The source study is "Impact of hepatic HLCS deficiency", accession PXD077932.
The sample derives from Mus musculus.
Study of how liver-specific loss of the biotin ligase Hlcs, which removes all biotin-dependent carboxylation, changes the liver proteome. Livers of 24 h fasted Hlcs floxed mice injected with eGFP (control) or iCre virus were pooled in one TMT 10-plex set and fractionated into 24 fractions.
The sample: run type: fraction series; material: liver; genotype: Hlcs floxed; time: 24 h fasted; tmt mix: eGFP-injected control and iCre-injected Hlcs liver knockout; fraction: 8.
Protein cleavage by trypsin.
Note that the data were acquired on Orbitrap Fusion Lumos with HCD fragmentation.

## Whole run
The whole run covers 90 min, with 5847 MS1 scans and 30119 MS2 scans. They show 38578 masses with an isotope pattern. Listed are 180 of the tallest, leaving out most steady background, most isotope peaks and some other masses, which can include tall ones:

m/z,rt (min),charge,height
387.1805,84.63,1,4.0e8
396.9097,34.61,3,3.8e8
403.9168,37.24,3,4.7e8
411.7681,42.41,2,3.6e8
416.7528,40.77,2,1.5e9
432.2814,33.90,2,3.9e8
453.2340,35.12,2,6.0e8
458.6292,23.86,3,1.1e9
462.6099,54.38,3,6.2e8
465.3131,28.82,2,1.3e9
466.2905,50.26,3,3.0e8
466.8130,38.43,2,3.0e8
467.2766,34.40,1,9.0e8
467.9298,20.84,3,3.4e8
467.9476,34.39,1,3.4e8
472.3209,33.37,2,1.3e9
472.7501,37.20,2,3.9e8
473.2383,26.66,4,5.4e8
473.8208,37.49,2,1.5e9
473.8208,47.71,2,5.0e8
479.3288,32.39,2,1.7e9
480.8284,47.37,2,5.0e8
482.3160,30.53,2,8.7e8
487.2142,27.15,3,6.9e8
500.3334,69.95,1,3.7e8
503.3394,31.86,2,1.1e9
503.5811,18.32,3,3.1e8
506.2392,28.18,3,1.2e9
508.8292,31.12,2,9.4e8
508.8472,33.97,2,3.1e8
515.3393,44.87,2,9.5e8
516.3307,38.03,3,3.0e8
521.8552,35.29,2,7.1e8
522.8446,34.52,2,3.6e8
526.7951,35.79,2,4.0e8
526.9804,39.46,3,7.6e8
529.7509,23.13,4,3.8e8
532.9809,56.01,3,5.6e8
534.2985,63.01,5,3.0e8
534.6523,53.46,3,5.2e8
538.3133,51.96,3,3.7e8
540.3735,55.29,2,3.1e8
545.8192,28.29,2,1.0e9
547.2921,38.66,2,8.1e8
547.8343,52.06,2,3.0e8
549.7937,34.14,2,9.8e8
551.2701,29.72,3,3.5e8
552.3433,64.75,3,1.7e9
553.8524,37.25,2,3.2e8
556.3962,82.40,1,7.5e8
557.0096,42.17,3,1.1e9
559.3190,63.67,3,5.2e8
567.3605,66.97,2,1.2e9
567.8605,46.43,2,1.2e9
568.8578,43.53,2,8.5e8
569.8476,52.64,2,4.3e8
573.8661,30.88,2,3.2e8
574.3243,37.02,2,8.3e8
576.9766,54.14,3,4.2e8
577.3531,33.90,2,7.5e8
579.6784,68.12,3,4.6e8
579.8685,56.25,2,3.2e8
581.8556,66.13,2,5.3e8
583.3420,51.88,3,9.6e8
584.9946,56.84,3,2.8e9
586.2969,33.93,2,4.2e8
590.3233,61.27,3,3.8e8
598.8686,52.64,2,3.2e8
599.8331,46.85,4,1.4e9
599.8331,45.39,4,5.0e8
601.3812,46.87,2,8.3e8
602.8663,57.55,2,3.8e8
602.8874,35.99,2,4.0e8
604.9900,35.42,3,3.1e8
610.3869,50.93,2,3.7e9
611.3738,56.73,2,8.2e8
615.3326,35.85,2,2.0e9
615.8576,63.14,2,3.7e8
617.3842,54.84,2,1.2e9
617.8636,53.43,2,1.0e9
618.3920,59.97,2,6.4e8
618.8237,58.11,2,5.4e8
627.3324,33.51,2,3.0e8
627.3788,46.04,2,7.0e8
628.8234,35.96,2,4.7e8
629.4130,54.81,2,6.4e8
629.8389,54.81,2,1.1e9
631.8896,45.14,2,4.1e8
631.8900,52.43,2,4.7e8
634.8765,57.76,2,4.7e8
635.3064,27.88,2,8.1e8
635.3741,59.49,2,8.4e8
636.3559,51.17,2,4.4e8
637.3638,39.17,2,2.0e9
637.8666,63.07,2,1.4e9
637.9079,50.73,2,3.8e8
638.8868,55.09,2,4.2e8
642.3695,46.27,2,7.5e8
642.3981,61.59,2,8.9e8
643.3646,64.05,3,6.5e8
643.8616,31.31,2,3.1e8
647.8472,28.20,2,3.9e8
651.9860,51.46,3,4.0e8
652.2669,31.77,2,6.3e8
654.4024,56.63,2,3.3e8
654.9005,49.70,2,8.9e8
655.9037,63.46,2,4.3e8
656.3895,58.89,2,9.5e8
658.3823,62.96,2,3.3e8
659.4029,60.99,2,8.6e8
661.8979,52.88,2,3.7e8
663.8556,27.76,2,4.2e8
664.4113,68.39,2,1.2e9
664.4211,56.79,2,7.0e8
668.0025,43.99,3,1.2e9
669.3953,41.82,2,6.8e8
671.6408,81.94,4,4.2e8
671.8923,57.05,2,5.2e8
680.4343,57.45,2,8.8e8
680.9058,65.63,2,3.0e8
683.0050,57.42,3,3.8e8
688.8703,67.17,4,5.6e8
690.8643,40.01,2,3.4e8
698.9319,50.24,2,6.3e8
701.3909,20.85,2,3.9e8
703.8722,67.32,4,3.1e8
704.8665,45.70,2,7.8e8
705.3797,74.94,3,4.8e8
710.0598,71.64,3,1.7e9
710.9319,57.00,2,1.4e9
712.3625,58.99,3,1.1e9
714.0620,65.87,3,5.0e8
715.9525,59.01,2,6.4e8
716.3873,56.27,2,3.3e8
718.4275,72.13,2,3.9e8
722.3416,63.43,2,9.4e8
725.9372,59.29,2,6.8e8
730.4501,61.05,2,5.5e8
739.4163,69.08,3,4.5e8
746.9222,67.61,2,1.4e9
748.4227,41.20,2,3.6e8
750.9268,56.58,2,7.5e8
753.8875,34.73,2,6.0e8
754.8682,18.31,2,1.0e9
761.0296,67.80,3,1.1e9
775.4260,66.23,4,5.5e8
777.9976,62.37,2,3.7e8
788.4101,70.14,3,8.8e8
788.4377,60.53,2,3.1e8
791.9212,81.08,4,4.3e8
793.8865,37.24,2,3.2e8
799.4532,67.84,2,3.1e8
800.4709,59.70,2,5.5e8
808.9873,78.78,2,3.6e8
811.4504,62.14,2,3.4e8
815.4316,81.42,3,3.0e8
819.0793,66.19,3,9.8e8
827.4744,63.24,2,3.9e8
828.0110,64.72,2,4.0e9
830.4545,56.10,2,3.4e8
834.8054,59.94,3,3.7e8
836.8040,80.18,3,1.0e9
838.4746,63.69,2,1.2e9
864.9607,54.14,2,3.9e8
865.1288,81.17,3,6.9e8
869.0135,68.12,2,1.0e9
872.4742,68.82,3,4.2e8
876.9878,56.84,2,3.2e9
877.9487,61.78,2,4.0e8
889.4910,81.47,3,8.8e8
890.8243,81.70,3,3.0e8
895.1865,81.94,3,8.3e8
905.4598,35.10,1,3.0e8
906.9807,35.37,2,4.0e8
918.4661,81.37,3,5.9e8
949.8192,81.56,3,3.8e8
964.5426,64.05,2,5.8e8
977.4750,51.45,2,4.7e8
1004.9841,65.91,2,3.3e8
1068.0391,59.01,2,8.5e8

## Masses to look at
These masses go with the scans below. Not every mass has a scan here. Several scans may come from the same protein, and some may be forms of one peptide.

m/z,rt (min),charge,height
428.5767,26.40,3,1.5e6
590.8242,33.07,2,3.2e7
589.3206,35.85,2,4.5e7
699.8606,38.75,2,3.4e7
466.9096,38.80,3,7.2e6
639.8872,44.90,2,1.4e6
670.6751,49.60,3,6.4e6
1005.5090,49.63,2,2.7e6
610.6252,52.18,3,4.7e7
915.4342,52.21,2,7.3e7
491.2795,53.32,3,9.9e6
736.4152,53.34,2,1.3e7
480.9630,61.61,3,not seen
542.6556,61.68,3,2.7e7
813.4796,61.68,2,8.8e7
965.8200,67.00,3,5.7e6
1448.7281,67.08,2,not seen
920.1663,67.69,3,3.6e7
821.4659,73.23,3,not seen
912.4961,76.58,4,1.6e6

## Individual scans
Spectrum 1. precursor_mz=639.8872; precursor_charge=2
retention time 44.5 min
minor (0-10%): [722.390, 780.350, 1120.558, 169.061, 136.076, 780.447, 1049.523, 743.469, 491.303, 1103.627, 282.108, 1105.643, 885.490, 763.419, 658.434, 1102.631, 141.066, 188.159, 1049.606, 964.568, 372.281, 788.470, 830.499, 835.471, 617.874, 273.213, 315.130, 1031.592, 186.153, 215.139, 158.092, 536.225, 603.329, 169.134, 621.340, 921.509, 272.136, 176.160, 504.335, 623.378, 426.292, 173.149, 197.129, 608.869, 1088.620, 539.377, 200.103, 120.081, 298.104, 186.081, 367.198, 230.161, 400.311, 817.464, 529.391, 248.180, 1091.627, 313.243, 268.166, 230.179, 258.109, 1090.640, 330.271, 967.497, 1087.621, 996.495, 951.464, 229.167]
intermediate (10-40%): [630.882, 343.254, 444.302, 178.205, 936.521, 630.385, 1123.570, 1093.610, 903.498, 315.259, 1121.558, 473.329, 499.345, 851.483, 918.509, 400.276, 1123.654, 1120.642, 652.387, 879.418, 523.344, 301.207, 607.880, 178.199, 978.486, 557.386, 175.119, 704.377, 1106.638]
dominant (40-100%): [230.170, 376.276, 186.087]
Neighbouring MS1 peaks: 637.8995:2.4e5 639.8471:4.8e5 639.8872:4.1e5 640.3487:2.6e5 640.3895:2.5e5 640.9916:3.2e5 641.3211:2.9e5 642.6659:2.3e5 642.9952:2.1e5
Match: (tmt)-LTLGSSDK(tmt) (0.65); or (tmt)-LLTGSSDK(tmt) (0.05)
The peaks leave doubt about the order of one residue pair.
Annotation under the best match:
376.276	y1
491.303	y2
722.390	y5
835.471	y6
936.521	y7
343.254	b1
444.302	b2
557.386	b3
788.470	b6
903.498	b7
704.377	y5-H2O
817.464	y6-H2O
918.509	y7-H2O
426.292	b2-H2O
539.377	b3-H2O
885.490	b7-H2O
315.259	a1
529.391	a3
630.882	p-H2O²⁺
230.170	intact tag
Looks chimeric with: (tmt)-AVVMISC(cam)NR (2+, m/z 639.85): y1 175.119, b2 400.276, b3 499.345, y4 536.225, b4 630.385, b5 743.469, y6 780.350, b6 830.499, y7 879.418, y8 978.486

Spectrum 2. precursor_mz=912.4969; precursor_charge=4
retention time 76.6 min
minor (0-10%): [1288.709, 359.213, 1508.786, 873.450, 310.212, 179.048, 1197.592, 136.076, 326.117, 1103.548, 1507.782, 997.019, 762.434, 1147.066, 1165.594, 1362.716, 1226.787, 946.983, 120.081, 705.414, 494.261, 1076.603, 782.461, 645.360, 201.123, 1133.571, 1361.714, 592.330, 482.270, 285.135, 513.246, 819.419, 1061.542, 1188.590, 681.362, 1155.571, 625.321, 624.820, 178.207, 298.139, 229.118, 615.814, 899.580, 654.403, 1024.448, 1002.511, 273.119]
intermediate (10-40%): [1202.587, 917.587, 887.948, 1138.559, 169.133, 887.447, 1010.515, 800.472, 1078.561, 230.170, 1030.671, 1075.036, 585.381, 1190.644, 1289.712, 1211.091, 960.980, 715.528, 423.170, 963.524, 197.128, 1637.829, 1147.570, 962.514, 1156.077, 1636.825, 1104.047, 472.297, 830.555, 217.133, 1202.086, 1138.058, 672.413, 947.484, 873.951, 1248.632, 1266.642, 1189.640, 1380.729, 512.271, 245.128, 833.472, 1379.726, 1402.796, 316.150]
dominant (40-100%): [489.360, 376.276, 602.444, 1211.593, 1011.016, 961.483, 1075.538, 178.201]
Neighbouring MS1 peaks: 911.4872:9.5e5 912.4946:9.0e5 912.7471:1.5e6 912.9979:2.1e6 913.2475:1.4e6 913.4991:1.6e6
Match: (tmt)-EILSQYDSTIQEHFVEGSQPVLSDLLLK(tmt) (0.99)
Annotation:
376.276	y1
489.360	y2
602.444	y3
715.528	y4
830.555	y5
917.587	y6
1030.671	y7
1226.787	y9
359.213	b1
472.297	b2
585.381	b3
672.413	b4
800.472	b5
1078.561	b7
1165.594	b8
1266.642	b9
1379.726	b10
1507.782	b11
1636.825	b12
887.447	b13²⁺
960.980	b14²⁺
1010.515	b15²⁺
1075.036	b16²⁺
1103.548	b17²⁺
1147.066	b18²⁺
1211.091	b19²⁺
899.580	y6-H2O
654.403	b4-H2O
782.461	b5-H2O
1061.542	b7-NH3
1248.632	b9-H2O
1361.714	b10-H2O
1138.058	b18-H2O²⁺
1138.559	b18-NH3²⁺
1202.086	b19-H2O²⁺
1202.587	b19-NH3²⁺
169.133	internal PV-CO
197.128	internal PV
201.123	internal LS
229.118	internal VE
273.119	internal GSQ
285.135	internal HF
298.139	internal LSD-H2O
310.212	internal PVL
316.150	internal LSD
512.271	internal PVLSD
513.246	internal EHFV
120.081	immonium F
136.076	immonium Y
230.170	intact tag
887.948	b13²⁺ 13C
961.483	b14²⁺ 13C
1011.016	b15²⁺ 13C
1075.538	b16²⁺ 13C
1104.047	b17²⁺ 13C
1147.570	b18²⁺ 13C
1211.593	b19²⁺ 13C
1362.716	b10-H2O 13C
1380.729	b10 13C
1508.786	b11 13C
1637.829	b12 13C

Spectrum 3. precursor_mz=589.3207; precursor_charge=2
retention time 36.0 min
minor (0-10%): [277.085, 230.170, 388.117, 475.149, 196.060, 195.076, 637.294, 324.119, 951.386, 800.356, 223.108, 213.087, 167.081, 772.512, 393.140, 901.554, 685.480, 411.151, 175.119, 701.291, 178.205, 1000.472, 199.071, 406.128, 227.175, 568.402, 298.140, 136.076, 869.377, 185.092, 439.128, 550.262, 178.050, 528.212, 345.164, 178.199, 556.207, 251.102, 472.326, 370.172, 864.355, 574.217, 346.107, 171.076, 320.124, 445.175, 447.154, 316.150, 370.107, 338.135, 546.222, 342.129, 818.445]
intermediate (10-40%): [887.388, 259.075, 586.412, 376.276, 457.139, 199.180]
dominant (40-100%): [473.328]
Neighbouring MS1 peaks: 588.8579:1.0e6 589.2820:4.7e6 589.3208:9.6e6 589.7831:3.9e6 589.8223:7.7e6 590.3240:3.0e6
Match: EM(ox)ESVIPK(tmt) (0.99)
Annotation:
376.276	y1
473.328	y2
586.412	y3
685.480	y4
772.512	y5
901.554	y6
277.085	b2
406.128	b3
568.402	y3-H2O
213.087	b2-CH4SO
259.075	b2-H2O
342.129	b3-CH4SO
388.117	b3-H2O
475.149	b4-H2O
574.217	b5-H2O
298.140	internal ESV-H2O
316.150	internal ESV
230.170	intact tag

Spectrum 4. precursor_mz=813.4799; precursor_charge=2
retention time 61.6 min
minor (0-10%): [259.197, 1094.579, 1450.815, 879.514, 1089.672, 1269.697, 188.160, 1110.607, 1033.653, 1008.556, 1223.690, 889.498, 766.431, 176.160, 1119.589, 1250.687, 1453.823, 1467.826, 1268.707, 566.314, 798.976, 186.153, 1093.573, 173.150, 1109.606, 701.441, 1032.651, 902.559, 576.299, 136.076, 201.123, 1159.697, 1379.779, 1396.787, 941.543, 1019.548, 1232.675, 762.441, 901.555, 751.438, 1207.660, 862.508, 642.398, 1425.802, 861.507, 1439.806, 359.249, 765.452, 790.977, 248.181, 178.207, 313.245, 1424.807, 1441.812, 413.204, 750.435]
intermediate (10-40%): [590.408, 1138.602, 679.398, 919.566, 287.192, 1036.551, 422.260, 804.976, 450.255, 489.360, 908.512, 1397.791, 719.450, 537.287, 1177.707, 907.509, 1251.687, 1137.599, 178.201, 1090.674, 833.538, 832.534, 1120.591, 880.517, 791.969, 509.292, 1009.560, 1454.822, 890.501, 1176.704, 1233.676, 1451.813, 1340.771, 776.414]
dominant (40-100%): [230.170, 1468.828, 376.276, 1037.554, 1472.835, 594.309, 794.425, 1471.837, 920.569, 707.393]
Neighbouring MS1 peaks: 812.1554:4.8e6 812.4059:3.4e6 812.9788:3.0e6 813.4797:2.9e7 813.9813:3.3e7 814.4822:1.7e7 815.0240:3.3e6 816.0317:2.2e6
Match: (tmt)-GYSGISLETLK(tmt) (0.99)
Annotation:
376.276	y1
489.360	y2
590.408	y3
719.450	y4
832.534	y5
919.566	y6
1032.651	y7
1089.672	y8
1176.704	y9
287.192	b1
450.255	b2
537.287	b3
594.309	b4
707.393	b5
794.425	b6
907.509	b7
1036.551	b8
1137.599	b9
1250.687	b10
359.249	y1-NH3
701.441	y4-H2O
901.555	y6-H2O
576.299	b4-H2O
776.414	b6-H2O
889.498	b7-H2O
1119.589	b9-H2O
1232.675	b10-H2O
259.197	a1
422.260	a2
509.292	a3
566.314	a4
679.398	a5
766.431	a6
879.514	a7
1008.556	a8
1109.606	a9
201.123	internal IS
136.076	immonium Y
230.170	intact tag

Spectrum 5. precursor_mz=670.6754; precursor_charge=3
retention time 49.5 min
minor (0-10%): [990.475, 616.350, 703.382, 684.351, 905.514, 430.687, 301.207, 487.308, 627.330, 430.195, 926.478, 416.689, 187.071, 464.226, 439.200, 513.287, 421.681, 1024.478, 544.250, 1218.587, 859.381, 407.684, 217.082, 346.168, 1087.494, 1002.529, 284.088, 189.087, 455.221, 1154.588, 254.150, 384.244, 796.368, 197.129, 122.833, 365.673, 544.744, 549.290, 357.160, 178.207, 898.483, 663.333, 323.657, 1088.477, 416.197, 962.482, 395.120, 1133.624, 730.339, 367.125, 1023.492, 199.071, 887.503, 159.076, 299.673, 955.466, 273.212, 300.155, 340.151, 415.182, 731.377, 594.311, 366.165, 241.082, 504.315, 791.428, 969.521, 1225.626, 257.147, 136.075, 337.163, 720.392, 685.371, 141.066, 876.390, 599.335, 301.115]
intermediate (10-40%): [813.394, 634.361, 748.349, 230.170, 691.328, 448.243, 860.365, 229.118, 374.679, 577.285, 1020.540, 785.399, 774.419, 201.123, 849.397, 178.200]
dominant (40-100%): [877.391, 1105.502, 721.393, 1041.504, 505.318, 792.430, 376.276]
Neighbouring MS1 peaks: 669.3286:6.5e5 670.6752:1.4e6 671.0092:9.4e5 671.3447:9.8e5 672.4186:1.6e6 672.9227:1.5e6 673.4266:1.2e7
Match: (tmt)-AM(ox)ENGEIDLASEEK(tmt) (0.99)
Annotation:
376.276	y1
505.318	y2
634.361	y3
721.393	y4
792.430	y5
905.514	y6
1020.540	y7
1133.624	y8
301.207	b1
448.243	b2
577.285	b3
691.328	b4
748.349	b5
877.391	b6
990.475	b7
1105.502	b8
1218.587	b9
487.308	y2-H2O
616.350	y3-H2O
703.382	y4-H2O
774.419	y5-H2O
887.503	y6-H2O
1002.529	y7-H2O
384.244	b2-CH4SO
513.287	b3-CH4SO
627.330	b4-CH4SO
684.351	b5-CH4SO
730.339	b5-H2O
813.394	b6-CH4SO
859.381	b6-H2O
860.365	b6-NH3
926.478	b7-CH4SO
1041.504	b8-CH4SO
1087.494	b8-H2O
1088.477	b8-NH3
1154.588	b9-CH4SO
1225.626	b10-CH4SO
273.212	a1
549.290	a3
663.333	a4
849.397	a6
962.482	a7
141.066	internal AS-H2O
159.076	internal AS
187.071	internal GE
189.087	internal SE-CO
199.071	internal SE-H2O
201.123	internal ID-CO
217.082	internal SE
229.118	internal ID
300.155	internal GEI
301.115	internal ENG
415.182	internal GEID
230.170	intact tag

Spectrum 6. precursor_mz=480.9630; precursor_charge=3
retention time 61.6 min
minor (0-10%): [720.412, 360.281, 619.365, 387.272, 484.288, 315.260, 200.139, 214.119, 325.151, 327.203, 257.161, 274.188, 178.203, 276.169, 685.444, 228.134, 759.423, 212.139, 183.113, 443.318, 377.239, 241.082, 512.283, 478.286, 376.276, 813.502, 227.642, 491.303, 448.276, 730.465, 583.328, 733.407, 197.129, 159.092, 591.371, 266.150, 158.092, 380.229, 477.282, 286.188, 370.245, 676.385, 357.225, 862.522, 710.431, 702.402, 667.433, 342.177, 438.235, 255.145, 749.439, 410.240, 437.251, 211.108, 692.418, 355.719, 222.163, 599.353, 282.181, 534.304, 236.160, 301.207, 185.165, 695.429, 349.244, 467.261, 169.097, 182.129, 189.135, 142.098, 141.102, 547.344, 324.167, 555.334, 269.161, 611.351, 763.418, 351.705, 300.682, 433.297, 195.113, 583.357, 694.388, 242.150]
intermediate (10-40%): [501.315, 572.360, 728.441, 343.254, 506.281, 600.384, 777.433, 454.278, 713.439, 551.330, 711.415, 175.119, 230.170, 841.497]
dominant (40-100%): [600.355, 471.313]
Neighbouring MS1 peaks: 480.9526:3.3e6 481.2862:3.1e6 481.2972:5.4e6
Match: (tmt)-LQELQVNLVR (0.99)
Annotation:
175.119	y1
274.188	y2
387.272	y3
501.315	y4
600.384	y5
728.441	y6
343.254	b1
471.313	b2
600.355	b3
713.439	b4
841.497	b5
158.092	y1-NH3
257.161	y2-NH3
370.245	y3-NH3
484.288	y4-NH3
583.357	y5-NH3
711.415	y6-NH3
583.328	b3-NH3
695.429	b4-H2O
315.260	a1
443.318	a2
572.360	a3
685.444	a4
813.502	a5
200.139	internal QV-CO
214.119	internal VN
228.134	internal QV
242.150	internal LQ
327.203	internal VNL
342.177	internal QVN
230.170	intact tag

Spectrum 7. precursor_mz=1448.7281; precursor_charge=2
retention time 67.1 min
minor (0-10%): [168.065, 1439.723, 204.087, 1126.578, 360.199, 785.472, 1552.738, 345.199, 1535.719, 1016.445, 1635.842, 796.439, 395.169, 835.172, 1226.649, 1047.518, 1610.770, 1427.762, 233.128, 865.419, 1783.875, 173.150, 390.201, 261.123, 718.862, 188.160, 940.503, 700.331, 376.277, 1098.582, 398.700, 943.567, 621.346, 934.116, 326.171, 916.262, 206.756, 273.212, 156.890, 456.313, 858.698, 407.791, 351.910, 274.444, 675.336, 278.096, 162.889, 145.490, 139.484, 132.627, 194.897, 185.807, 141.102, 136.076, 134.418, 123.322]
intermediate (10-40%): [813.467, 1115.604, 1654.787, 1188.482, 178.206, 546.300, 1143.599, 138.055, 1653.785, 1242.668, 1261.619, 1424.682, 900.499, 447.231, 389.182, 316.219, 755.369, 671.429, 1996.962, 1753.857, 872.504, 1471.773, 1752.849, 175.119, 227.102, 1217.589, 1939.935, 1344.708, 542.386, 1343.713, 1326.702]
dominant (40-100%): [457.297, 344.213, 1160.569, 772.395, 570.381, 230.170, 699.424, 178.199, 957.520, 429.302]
Match: (tmt)-NLLENSGWVTQYTPYQPEVSQGR isolated at M+1 (0.99)
Annotation:
175.119	y1
360.199	y3
447.231	y4
546.300	y5
675.336	y6
772.395	y7
1160.569	y10
1261.619	y11
1424.682	y12
1552.738	y13
1653.785	y14
1752.849	y15
344.213	b1
457.297	b2
570.381	b3
699.424	b4
813.467	b5
900.499	b6
957.520	b7
1143.599	b8
1242.668	b9
1343.713	b10
1471.773	b11
755.369	y7-NH3
1535.719	y13-NH3
796.439	b5-NH3
940.503	b7-NH3
1126.578	b8-NH3
316.219	a1
429.302	a2
542.386	a3
671.429	a4
785.472	a5
872.504	a6
1115.604	a8
1439.723	p-NH3²⁺
227.102	internal PE
233.128	internal PY-CO
261.123	internal PY
326.171	internal PEV
389.182	internal PYQ
136.076	immonium Y
230.170	intact tag
1344.708	b10 13C
1654.787	y14 13C
1753.857	y15 13C

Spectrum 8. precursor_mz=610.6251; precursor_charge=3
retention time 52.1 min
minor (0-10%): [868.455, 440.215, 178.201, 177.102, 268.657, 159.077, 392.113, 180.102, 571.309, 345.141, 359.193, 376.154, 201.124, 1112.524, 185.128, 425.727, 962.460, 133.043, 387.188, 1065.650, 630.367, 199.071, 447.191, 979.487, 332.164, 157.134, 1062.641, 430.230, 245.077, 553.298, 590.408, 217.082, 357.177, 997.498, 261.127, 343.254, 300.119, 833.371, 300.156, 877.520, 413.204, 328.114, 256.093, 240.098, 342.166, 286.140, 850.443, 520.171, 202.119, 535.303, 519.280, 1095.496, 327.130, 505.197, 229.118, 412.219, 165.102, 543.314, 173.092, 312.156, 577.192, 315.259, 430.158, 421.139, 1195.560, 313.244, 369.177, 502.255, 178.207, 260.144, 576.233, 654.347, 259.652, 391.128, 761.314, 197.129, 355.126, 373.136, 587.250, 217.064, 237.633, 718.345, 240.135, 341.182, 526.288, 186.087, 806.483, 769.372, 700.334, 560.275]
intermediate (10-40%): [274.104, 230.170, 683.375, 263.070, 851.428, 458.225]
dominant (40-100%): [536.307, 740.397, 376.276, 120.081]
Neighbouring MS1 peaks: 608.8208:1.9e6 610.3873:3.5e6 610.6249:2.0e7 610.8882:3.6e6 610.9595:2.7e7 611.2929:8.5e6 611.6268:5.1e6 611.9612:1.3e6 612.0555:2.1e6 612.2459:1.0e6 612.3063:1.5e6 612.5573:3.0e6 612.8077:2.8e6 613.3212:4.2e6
Match: TGDIALM(ox)DEQGFC(cam)K(tmt) (0.99)
Annotation:
376.276	y1
536.307	y2
268.657	y2²⁺
683.375	y3
740.397	y4
868.455	y5
997.498	y6
1112.524	y7
159.077	b2
274.104	b3
387.188	b4
458.225	b5
571.309	b6
718.345	b7
833.371	b8
519.280	y2-NH3
260.144	y2-NH3²⁺
851.428	y5-NH3
979.487	y6-H2O
1095.496	y7-NH3
1195.560	y8-CH4SO
256.093	b3-H2O
369.177	b4-H2O
440.215	b5-H2O
553.298	b6-H2O
654.347	b7-CH4SO
700.334	b7-H2O
769.372	b8-CH4SO
359.193	a4
430.230	a5
543.314	a6
157.134	internal IA-CO
185.128	internal IA
186.087	internal QG
201.124	internal DI-CO
217.082	internal DE-CO
229.118	internal DI
245.077	internal DE
261.127	internal LM(ox)
263.070	internal M(ox)D
286.140	internal GDI
300.156	internal DIA
332.164	internal ALM(ox)
355.126	internal DEQ-H2O
357.177	internal GDIA
373.136	internal DEQ
376.154	internal LM(ox)D
392.113	internal M(ox)DE
430.158	internal DEQG
447.191	internal ALM(ox)D
505.197	internal LM(ox)DE
520.171	internal M(ox)DEQ
120.081	immonium F
133.043	immonium C(cam)
230.170	intact tag

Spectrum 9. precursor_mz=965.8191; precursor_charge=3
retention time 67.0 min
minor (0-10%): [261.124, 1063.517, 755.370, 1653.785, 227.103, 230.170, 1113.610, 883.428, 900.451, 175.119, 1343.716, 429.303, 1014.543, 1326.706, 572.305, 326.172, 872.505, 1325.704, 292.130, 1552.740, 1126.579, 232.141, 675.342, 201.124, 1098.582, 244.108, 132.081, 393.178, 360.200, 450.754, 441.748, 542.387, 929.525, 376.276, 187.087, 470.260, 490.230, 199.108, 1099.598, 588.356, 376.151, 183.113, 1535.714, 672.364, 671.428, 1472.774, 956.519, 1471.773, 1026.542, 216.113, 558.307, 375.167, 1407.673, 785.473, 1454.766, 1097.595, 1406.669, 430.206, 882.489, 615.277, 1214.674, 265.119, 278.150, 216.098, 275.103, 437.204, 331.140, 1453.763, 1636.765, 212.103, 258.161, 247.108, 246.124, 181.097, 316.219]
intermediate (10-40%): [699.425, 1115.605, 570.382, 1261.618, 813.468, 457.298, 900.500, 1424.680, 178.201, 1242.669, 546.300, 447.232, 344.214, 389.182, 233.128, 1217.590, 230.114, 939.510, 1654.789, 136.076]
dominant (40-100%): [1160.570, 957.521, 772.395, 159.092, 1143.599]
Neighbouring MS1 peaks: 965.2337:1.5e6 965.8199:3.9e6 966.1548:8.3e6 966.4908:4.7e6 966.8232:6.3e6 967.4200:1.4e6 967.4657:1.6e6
Match: (tmt)-NLLENSGWVTQYTPYQPEVSQGR (0.99)
Annotation:
175.119	y1
232.141	y2
360.200	y3
447.232	y4
546.300	y5
675.342	y6
772.395	y7
900.451	y8
1063.517	y9
1160.570	y10
1261.618	y11
1424.680	y12
1552.740	y13
1653.785	y14
344.214	b1
457.298	b2
570.382	b3
699.425	b4
813.468	b5
900.500	b6
957.521	b7
1143.599	b8
1242.669	b9
1343.716	b10
1471.773	b11
430.206	y4-NH3
755.370	y7-NH3
883.428	y8-NH3
1406.669	y12-H2O
1535.714	y13-NH3
1636.765	y14-NH3
882.489	b6-H2O
939.510	b7-H2O
1126.579	b8-NH3
1325.704	b10-H2O
1453.763	b11-H2O
316.219	a1
429.303	a2
542.387	a3
671.428	a4
785.473	a5
872.505	a6
929.525	a7
1115.605	a8
1214.674	a9
181.097	internal TP-H2O
183.113	internal VT-H2O
199.108	internal TP
201.124	internal VT
212.103	internal TQ-H2O
216.098	internal SQ
216.113	internal GW-CO
227.103	internal PE
230.114	internal TQ
233.128	internal PY-CO
244.108	internal GW
247.108	internal YT-H2O
261.124	internal PY
265.119	internal YT
292.130	internal QY
326.172	internal PEV
331.140	internal SGW
375.167	internal TQY-H2O
389.182	internal PYQ
393.178	internal TQY
470.260	internal LLEN
490.230	internal QYTP
615.277	internal PYQPE
136.076	immonium Y
159.092	immonium W
230.170	intact tag
1326.706	b10-H2O 13C
1407.673	y12-H2O 13C
1454.766	b11-H2O 13C
1472.774	b11 13C
1654.789	y14 13C

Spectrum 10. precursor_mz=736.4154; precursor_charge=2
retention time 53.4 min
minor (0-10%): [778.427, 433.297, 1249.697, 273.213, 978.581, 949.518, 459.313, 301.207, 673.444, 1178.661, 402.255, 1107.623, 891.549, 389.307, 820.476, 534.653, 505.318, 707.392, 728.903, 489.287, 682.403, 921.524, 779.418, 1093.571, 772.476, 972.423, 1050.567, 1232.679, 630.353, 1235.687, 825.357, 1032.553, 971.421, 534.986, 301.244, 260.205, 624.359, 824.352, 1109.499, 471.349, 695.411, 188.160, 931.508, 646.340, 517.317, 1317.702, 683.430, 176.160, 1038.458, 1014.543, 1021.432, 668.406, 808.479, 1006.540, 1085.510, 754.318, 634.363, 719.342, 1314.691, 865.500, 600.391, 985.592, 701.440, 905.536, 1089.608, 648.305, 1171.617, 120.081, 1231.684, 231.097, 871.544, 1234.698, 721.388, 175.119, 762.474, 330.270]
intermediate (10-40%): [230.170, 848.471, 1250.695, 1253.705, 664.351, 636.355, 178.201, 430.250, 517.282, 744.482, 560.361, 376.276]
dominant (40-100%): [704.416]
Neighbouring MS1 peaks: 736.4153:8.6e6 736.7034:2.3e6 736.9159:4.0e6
Match: (tmt)-AESFALTM(ox)K(tmt) (0.99)
Annotation:
376.276	y1
624.359	y3
808.479	y5
1171.617	y8
301.207	b1
430.250	b2
517.282	b3
664.351	b4
848.471	b6
949.518	b7
459.313	y2-CH4SO
560.361	y3-CH4SO
673.444	y4-CH4SO
744.482	y5-CH4SO
891.549	y6-CH4SO
978.581	y7-CH4SO
1107.623	y8-CH4SO
646.340	b4-H2O
931.508	b7-H2O
1032.553	b8-CH4SO
273.213	a1
402.255	a2
489.287	a3
636.355	a4
820.476	a6
921.524	a7
704.416	p-CH4SO²⁺
120.081	immonium F
230.170	intact tag

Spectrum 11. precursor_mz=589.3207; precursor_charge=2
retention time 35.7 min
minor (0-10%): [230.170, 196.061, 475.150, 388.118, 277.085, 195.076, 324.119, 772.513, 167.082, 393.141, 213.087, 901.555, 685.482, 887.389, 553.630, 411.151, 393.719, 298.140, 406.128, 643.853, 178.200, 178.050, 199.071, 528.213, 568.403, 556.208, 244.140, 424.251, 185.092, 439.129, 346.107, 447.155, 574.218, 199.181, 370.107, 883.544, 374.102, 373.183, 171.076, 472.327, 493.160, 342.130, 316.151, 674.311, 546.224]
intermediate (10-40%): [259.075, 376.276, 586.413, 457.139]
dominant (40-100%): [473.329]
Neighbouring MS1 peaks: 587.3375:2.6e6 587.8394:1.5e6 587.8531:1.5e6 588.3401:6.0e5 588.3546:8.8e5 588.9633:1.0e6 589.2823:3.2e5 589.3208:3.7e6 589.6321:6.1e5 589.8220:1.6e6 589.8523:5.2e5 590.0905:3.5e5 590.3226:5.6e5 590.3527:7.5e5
Same precursor as scan 3 and at about the same time. Shared peaks include that scan's b2, b3, y1, y2, y3, y4, y5 and y6.
Match: EM(ox)ESVIPK(tmt) (0.99)
Annotation:
376.276	y1
473.329	y2
586.413	y3
685.482	y4
772.513	y5
901.555	y6
277.085	b2
406.128	b3
493.160	b4
568.403	y3-H2O
883.544	y6-H2O
213.087	b2-CH4SO
259.075	b2-H2O
342.130	b3-CH4SO
388.118	b3-H2O
475.150	b4-H2O
574.218	b5-H2O
298.140	internal ESV-H2O
316.151	internal ESV
230.170	intact tag

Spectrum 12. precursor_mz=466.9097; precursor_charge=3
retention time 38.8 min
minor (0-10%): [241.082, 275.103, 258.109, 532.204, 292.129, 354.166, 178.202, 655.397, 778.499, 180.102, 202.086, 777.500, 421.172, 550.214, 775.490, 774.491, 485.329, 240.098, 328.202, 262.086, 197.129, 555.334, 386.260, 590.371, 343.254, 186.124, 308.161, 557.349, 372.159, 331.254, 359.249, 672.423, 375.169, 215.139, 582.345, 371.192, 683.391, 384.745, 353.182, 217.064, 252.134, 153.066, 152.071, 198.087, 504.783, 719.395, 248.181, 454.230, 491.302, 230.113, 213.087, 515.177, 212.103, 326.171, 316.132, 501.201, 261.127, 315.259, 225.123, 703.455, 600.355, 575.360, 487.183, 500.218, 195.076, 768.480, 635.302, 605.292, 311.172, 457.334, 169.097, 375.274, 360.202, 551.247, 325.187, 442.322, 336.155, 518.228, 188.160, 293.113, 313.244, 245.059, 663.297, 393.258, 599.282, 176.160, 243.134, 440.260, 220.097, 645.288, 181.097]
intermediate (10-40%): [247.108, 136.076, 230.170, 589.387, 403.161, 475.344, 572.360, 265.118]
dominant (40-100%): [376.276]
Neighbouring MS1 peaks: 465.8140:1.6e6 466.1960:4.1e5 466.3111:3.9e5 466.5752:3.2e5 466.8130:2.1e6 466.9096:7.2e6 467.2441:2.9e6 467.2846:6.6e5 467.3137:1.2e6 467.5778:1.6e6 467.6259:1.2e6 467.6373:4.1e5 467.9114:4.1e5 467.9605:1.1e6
Match: EYQELM(ox)NVK(tmt) (0.99)
Annotation:
376.276	y1
475.344	y2
589.387	y3
293.113	b2
421.172	b3
550.214	b4
663.297	b5
359.249	y1-NH3
457.334	y2-H2O
572.360	y3-NH3
672.423	y4-CH4SO
719.395	y4-NH3
360.202	y4-NH3²⁺
275.103	b2-H2O
403.161	b3-H2O
532.204	b4-H2O
645.288	b5-H2O
265.118	a2
635.302	a5
215.139	internal EL-CO
225.123	internal EL-H2O
230.113	internal QE-CO
240.098	internal QE-H2O
243.134	internal EL
258.109	internal QE
261.127	internal LM(ox)
262.086	internal M(ox)N
292.129	internal YQ
353.182	internal QEL-H2O
371.192	internal QEL
375.169	internal LM(ox)N
518.228	internal QELM(ox)
136.076	immonium Y
230.170	intact tag

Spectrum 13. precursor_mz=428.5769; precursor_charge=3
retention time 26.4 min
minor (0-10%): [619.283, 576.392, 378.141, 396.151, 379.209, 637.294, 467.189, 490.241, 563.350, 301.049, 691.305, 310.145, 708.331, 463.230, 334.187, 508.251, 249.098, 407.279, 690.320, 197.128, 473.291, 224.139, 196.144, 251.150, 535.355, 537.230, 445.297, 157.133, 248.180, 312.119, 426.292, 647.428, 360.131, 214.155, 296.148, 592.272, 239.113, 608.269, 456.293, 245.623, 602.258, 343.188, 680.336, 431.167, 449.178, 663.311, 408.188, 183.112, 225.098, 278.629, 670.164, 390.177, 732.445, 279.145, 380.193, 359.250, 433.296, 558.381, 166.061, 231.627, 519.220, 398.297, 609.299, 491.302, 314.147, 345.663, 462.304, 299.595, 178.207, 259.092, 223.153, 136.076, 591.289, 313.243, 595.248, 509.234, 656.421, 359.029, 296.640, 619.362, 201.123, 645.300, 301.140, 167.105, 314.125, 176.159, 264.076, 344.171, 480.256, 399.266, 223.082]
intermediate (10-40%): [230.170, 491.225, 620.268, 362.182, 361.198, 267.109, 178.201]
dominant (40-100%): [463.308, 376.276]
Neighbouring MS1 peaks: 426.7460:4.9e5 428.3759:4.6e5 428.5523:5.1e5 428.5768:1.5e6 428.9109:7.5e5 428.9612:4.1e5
Match: QIHEEALSK(tmt) (0.99)
Annotation:
376.276	y1
463.308	y2
576.392	y3
647.428	y4
379.209	b3
508.251	b4
637.294	b5
708.331	b6
359.250	y1-NH3
445.297	y2-H2O
223.153	y2-H2O²⁺
558.381	y3-H2O
224.139	b2-H2O
361.198	b3-H2O
362.182	b3-NH3
490.241	b4-H2O
491.225	b4-NH3
245.623	b4-H2O²⁺
619.283	b5-H2O
620.268	b5-NH3
310.145	b5-H2O²⁺
690.320	b6-H2O
691.305	b6-NH3
345.663	b6-H2O²⁺
214.155	a2
480.256	a4
609.299	a5
680.336	a6
183.112	internal LS-H2O
201.123	internal LS
239.113	internal HE-CO
249.098	internal HE-H2O
251.150	internal IH
259.092	internal EE
267.109	internal HE
378.141	internal HEE-H2O
380.193	internal IHE
396.151	internal HEE
467.189	internal HEEA
509.234	internal IHEE
230.170	intact tag

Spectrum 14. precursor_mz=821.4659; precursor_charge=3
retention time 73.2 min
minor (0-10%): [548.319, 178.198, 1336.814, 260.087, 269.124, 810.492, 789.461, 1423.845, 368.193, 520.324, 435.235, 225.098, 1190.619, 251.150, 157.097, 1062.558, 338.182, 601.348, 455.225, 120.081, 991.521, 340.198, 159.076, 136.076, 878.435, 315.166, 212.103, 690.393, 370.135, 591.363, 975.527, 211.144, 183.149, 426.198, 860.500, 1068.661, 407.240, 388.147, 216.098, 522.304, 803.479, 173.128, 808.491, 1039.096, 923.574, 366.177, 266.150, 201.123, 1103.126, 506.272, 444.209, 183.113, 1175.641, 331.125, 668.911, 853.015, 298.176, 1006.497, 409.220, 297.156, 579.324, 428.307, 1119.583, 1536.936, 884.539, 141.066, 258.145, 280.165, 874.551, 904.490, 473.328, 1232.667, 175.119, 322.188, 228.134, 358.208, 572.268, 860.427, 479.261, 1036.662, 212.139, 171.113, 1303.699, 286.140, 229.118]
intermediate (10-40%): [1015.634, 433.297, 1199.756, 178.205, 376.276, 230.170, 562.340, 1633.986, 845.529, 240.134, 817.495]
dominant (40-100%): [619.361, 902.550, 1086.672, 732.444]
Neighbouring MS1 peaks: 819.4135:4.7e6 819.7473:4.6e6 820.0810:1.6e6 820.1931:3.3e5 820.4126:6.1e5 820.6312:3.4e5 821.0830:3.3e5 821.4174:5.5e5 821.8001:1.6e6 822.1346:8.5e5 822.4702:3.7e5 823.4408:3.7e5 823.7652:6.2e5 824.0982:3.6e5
Match: GTVGASGDLAPLSHLALGLIGEGK(tmt) (0.99)
Annotation:
376.276	y1
433.297	y2
562.340	y3
619.361	y4
732.444	y5
845.529	y6
902.550	y7
1015.634	y8
1086.672	y9
1199.756	y10
1336.814	y11
668.911	y11²⁺
1423.845	y12
1536.936	y13
1633.986	y14
817.495	y14²⁺
853.015	y15²⁺
1039.096	y19²⁺
1103.126	y21²⁺
159.076	b2
258.145	b3
315.166	b4
601.348	y4-H2O
884.539	y7-H2O
1068.661	y9-H2O
808.491	y14-H2O²⁺
141.066	b2-H2O
240.134	b3-H2O
297.156	b4-H2O
368.193	b5-H2O
455.225	b6-H2O
157.097	internal VG
171.113	internal LG
173.128	internal TV-CO
183.113	internal TV-H2O
183.149	internal PL-CO
201.123	internal TV
211.144	internal PL
216.098	internal GAS
225.098	internal SH
228.134	internal VGA
229.118	internal DL
251.150	internal HL
260.087	internal SGD
280.165	internal PLS-H2O
286.140	internal GDL
298.176	internal PLS
322.188	internal HLA
331.125	internal ASGD
338.182	internal LSH
409.220	internal SHLA
435.235	internal PLSH
548.319	internal PLSHL
230.170	intact tag

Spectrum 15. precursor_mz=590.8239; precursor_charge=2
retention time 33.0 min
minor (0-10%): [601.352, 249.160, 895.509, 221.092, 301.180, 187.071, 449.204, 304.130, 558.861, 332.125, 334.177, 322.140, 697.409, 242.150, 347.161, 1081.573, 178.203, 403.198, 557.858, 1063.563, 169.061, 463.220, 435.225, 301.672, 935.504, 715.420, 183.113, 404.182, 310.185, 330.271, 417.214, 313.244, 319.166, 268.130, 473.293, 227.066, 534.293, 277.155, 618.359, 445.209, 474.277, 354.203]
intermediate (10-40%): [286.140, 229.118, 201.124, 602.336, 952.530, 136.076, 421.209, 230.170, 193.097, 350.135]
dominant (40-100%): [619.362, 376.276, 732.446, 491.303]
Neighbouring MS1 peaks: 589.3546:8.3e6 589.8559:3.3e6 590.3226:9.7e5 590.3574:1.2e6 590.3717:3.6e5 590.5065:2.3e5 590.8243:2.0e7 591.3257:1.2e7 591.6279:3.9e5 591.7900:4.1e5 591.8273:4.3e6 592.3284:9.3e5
Match: VEGYIQDK(tmt) (0.99)
Annotation:
376.276	y1
491.303	y2
619.362	y3
732.446	y4
895.509	y5
952.530	y6
1081.573	y7
229.118	b2
286.140	b3
449.204	b4
473.293	y2-H2O
474.277	y2-NH3
601.352	y3-H2O
602.336	y3-NH3
715.420	y4-NH3
935.504	y6-NH3
1063.563	y7-H2O
268.130	b3-H2O
201.124	a2
421.209	a4
169.061	internal EG-H2O
187.071	internal EG
193.097	internal GY-CO
221.092	internal GY
242.150	internal IQ
249.160	internal YI-CO
277.155	internal YI
332.125	internal EGY-H2O
334.177	internal GYI
350.135	internal EGY
463.220	internal EGYI
136.076	immonium Y
230.170	intact tag

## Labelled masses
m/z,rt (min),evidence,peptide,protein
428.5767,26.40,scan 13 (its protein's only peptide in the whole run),QIHEEALSK(tmt),Pitrm1 (rests on one peptide)
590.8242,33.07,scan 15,VEGYIQDK(tmt),Osbpl1a (or a close relative)
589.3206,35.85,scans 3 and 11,EM(ox)ESVIPK(tmt),Osbpl1a
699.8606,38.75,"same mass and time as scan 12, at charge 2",EYQELM(ox)NVK(tmt),"KRT6A of Homo sapiens (or a close relative), a contaminant"
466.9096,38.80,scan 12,EYQELM(ox)NVK(tmt),"KRT6A of Homo sapiens (or a close relative), a contaminant"
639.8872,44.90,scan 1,(tmt)-LTLGSSDK(tmt) (uncertain),-
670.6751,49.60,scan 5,(tmt)-AM(ox)ENGEIDLASEEK(tmt),Osbpl1a
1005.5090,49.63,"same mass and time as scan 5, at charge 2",(tmt)-AM(ox)ENGEIDLASEEK(tmt),Osbpl1a
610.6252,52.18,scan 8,TGDIALM(ox)DEQGFC(cam)K(tmt),Acsf2
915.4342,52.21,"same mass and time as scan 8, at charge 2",TGDIALM(ox)DEQGFC(cam)K(tmt),Acsf2
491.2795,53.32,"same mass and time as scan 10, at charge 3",(tmt)-AESFALTM(ox)K(tmt),Ugt3a2
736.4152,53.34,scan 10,(tmt)-AESFALTM(ox)K(tmt),Ugt3a2
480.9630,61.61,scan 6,(tmt)-LQELQVNLVR,Hal
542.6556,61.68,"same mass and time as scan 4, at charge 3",(tmt)-GYSGISLETLK(tmt),Hal
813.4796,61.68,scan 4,(tmt)-GYSGISLETLK(tmt),Hal
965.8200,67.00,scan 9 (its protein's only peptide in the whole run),(tmt)-NLLENSGWVTQYTPYQPEVSQGR,Gldc (rests on one peptide)
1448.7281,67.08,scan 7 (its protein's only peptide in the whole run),(tmt)-NLLENSGWVTQYTPYQPEVSQGR isolated at M+1,Gldc (rests on one peptide)
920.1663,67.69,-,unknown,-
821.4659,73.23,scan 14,GTVGASGDLAPLSHLALGLIGEGK(tmt),Hal
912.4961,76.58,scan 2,(tmt)-EILSQYDSTIQEHFVEGSQPVLSDLLLK(tmt),Ugt3a2

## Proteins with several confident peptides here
- Scans 2 and 10: 2 peptides of UDP-glucuronosyltransferase 3A2 (Ugt3a2, Q8JZZ0). These scans cover residues 216-243 and 417-425 of its 523 residues.
- Scans 3, 5, 11 and 15: 3 peptides of Oxysterol-binding protein-related protein 1 (Osbpl1a, Q91XL9). These scans cover residues 756-763, 862-869 and 880-893 of its 950 residues. 1 of the peptides could also come from a close relative.
- Scans 4, 6 and 14: 3 peptides of Histidine ammonia-lyase (Hal, P35492). These scans cover residues 183-192, 221-231 and 249-272 of its 657 residues.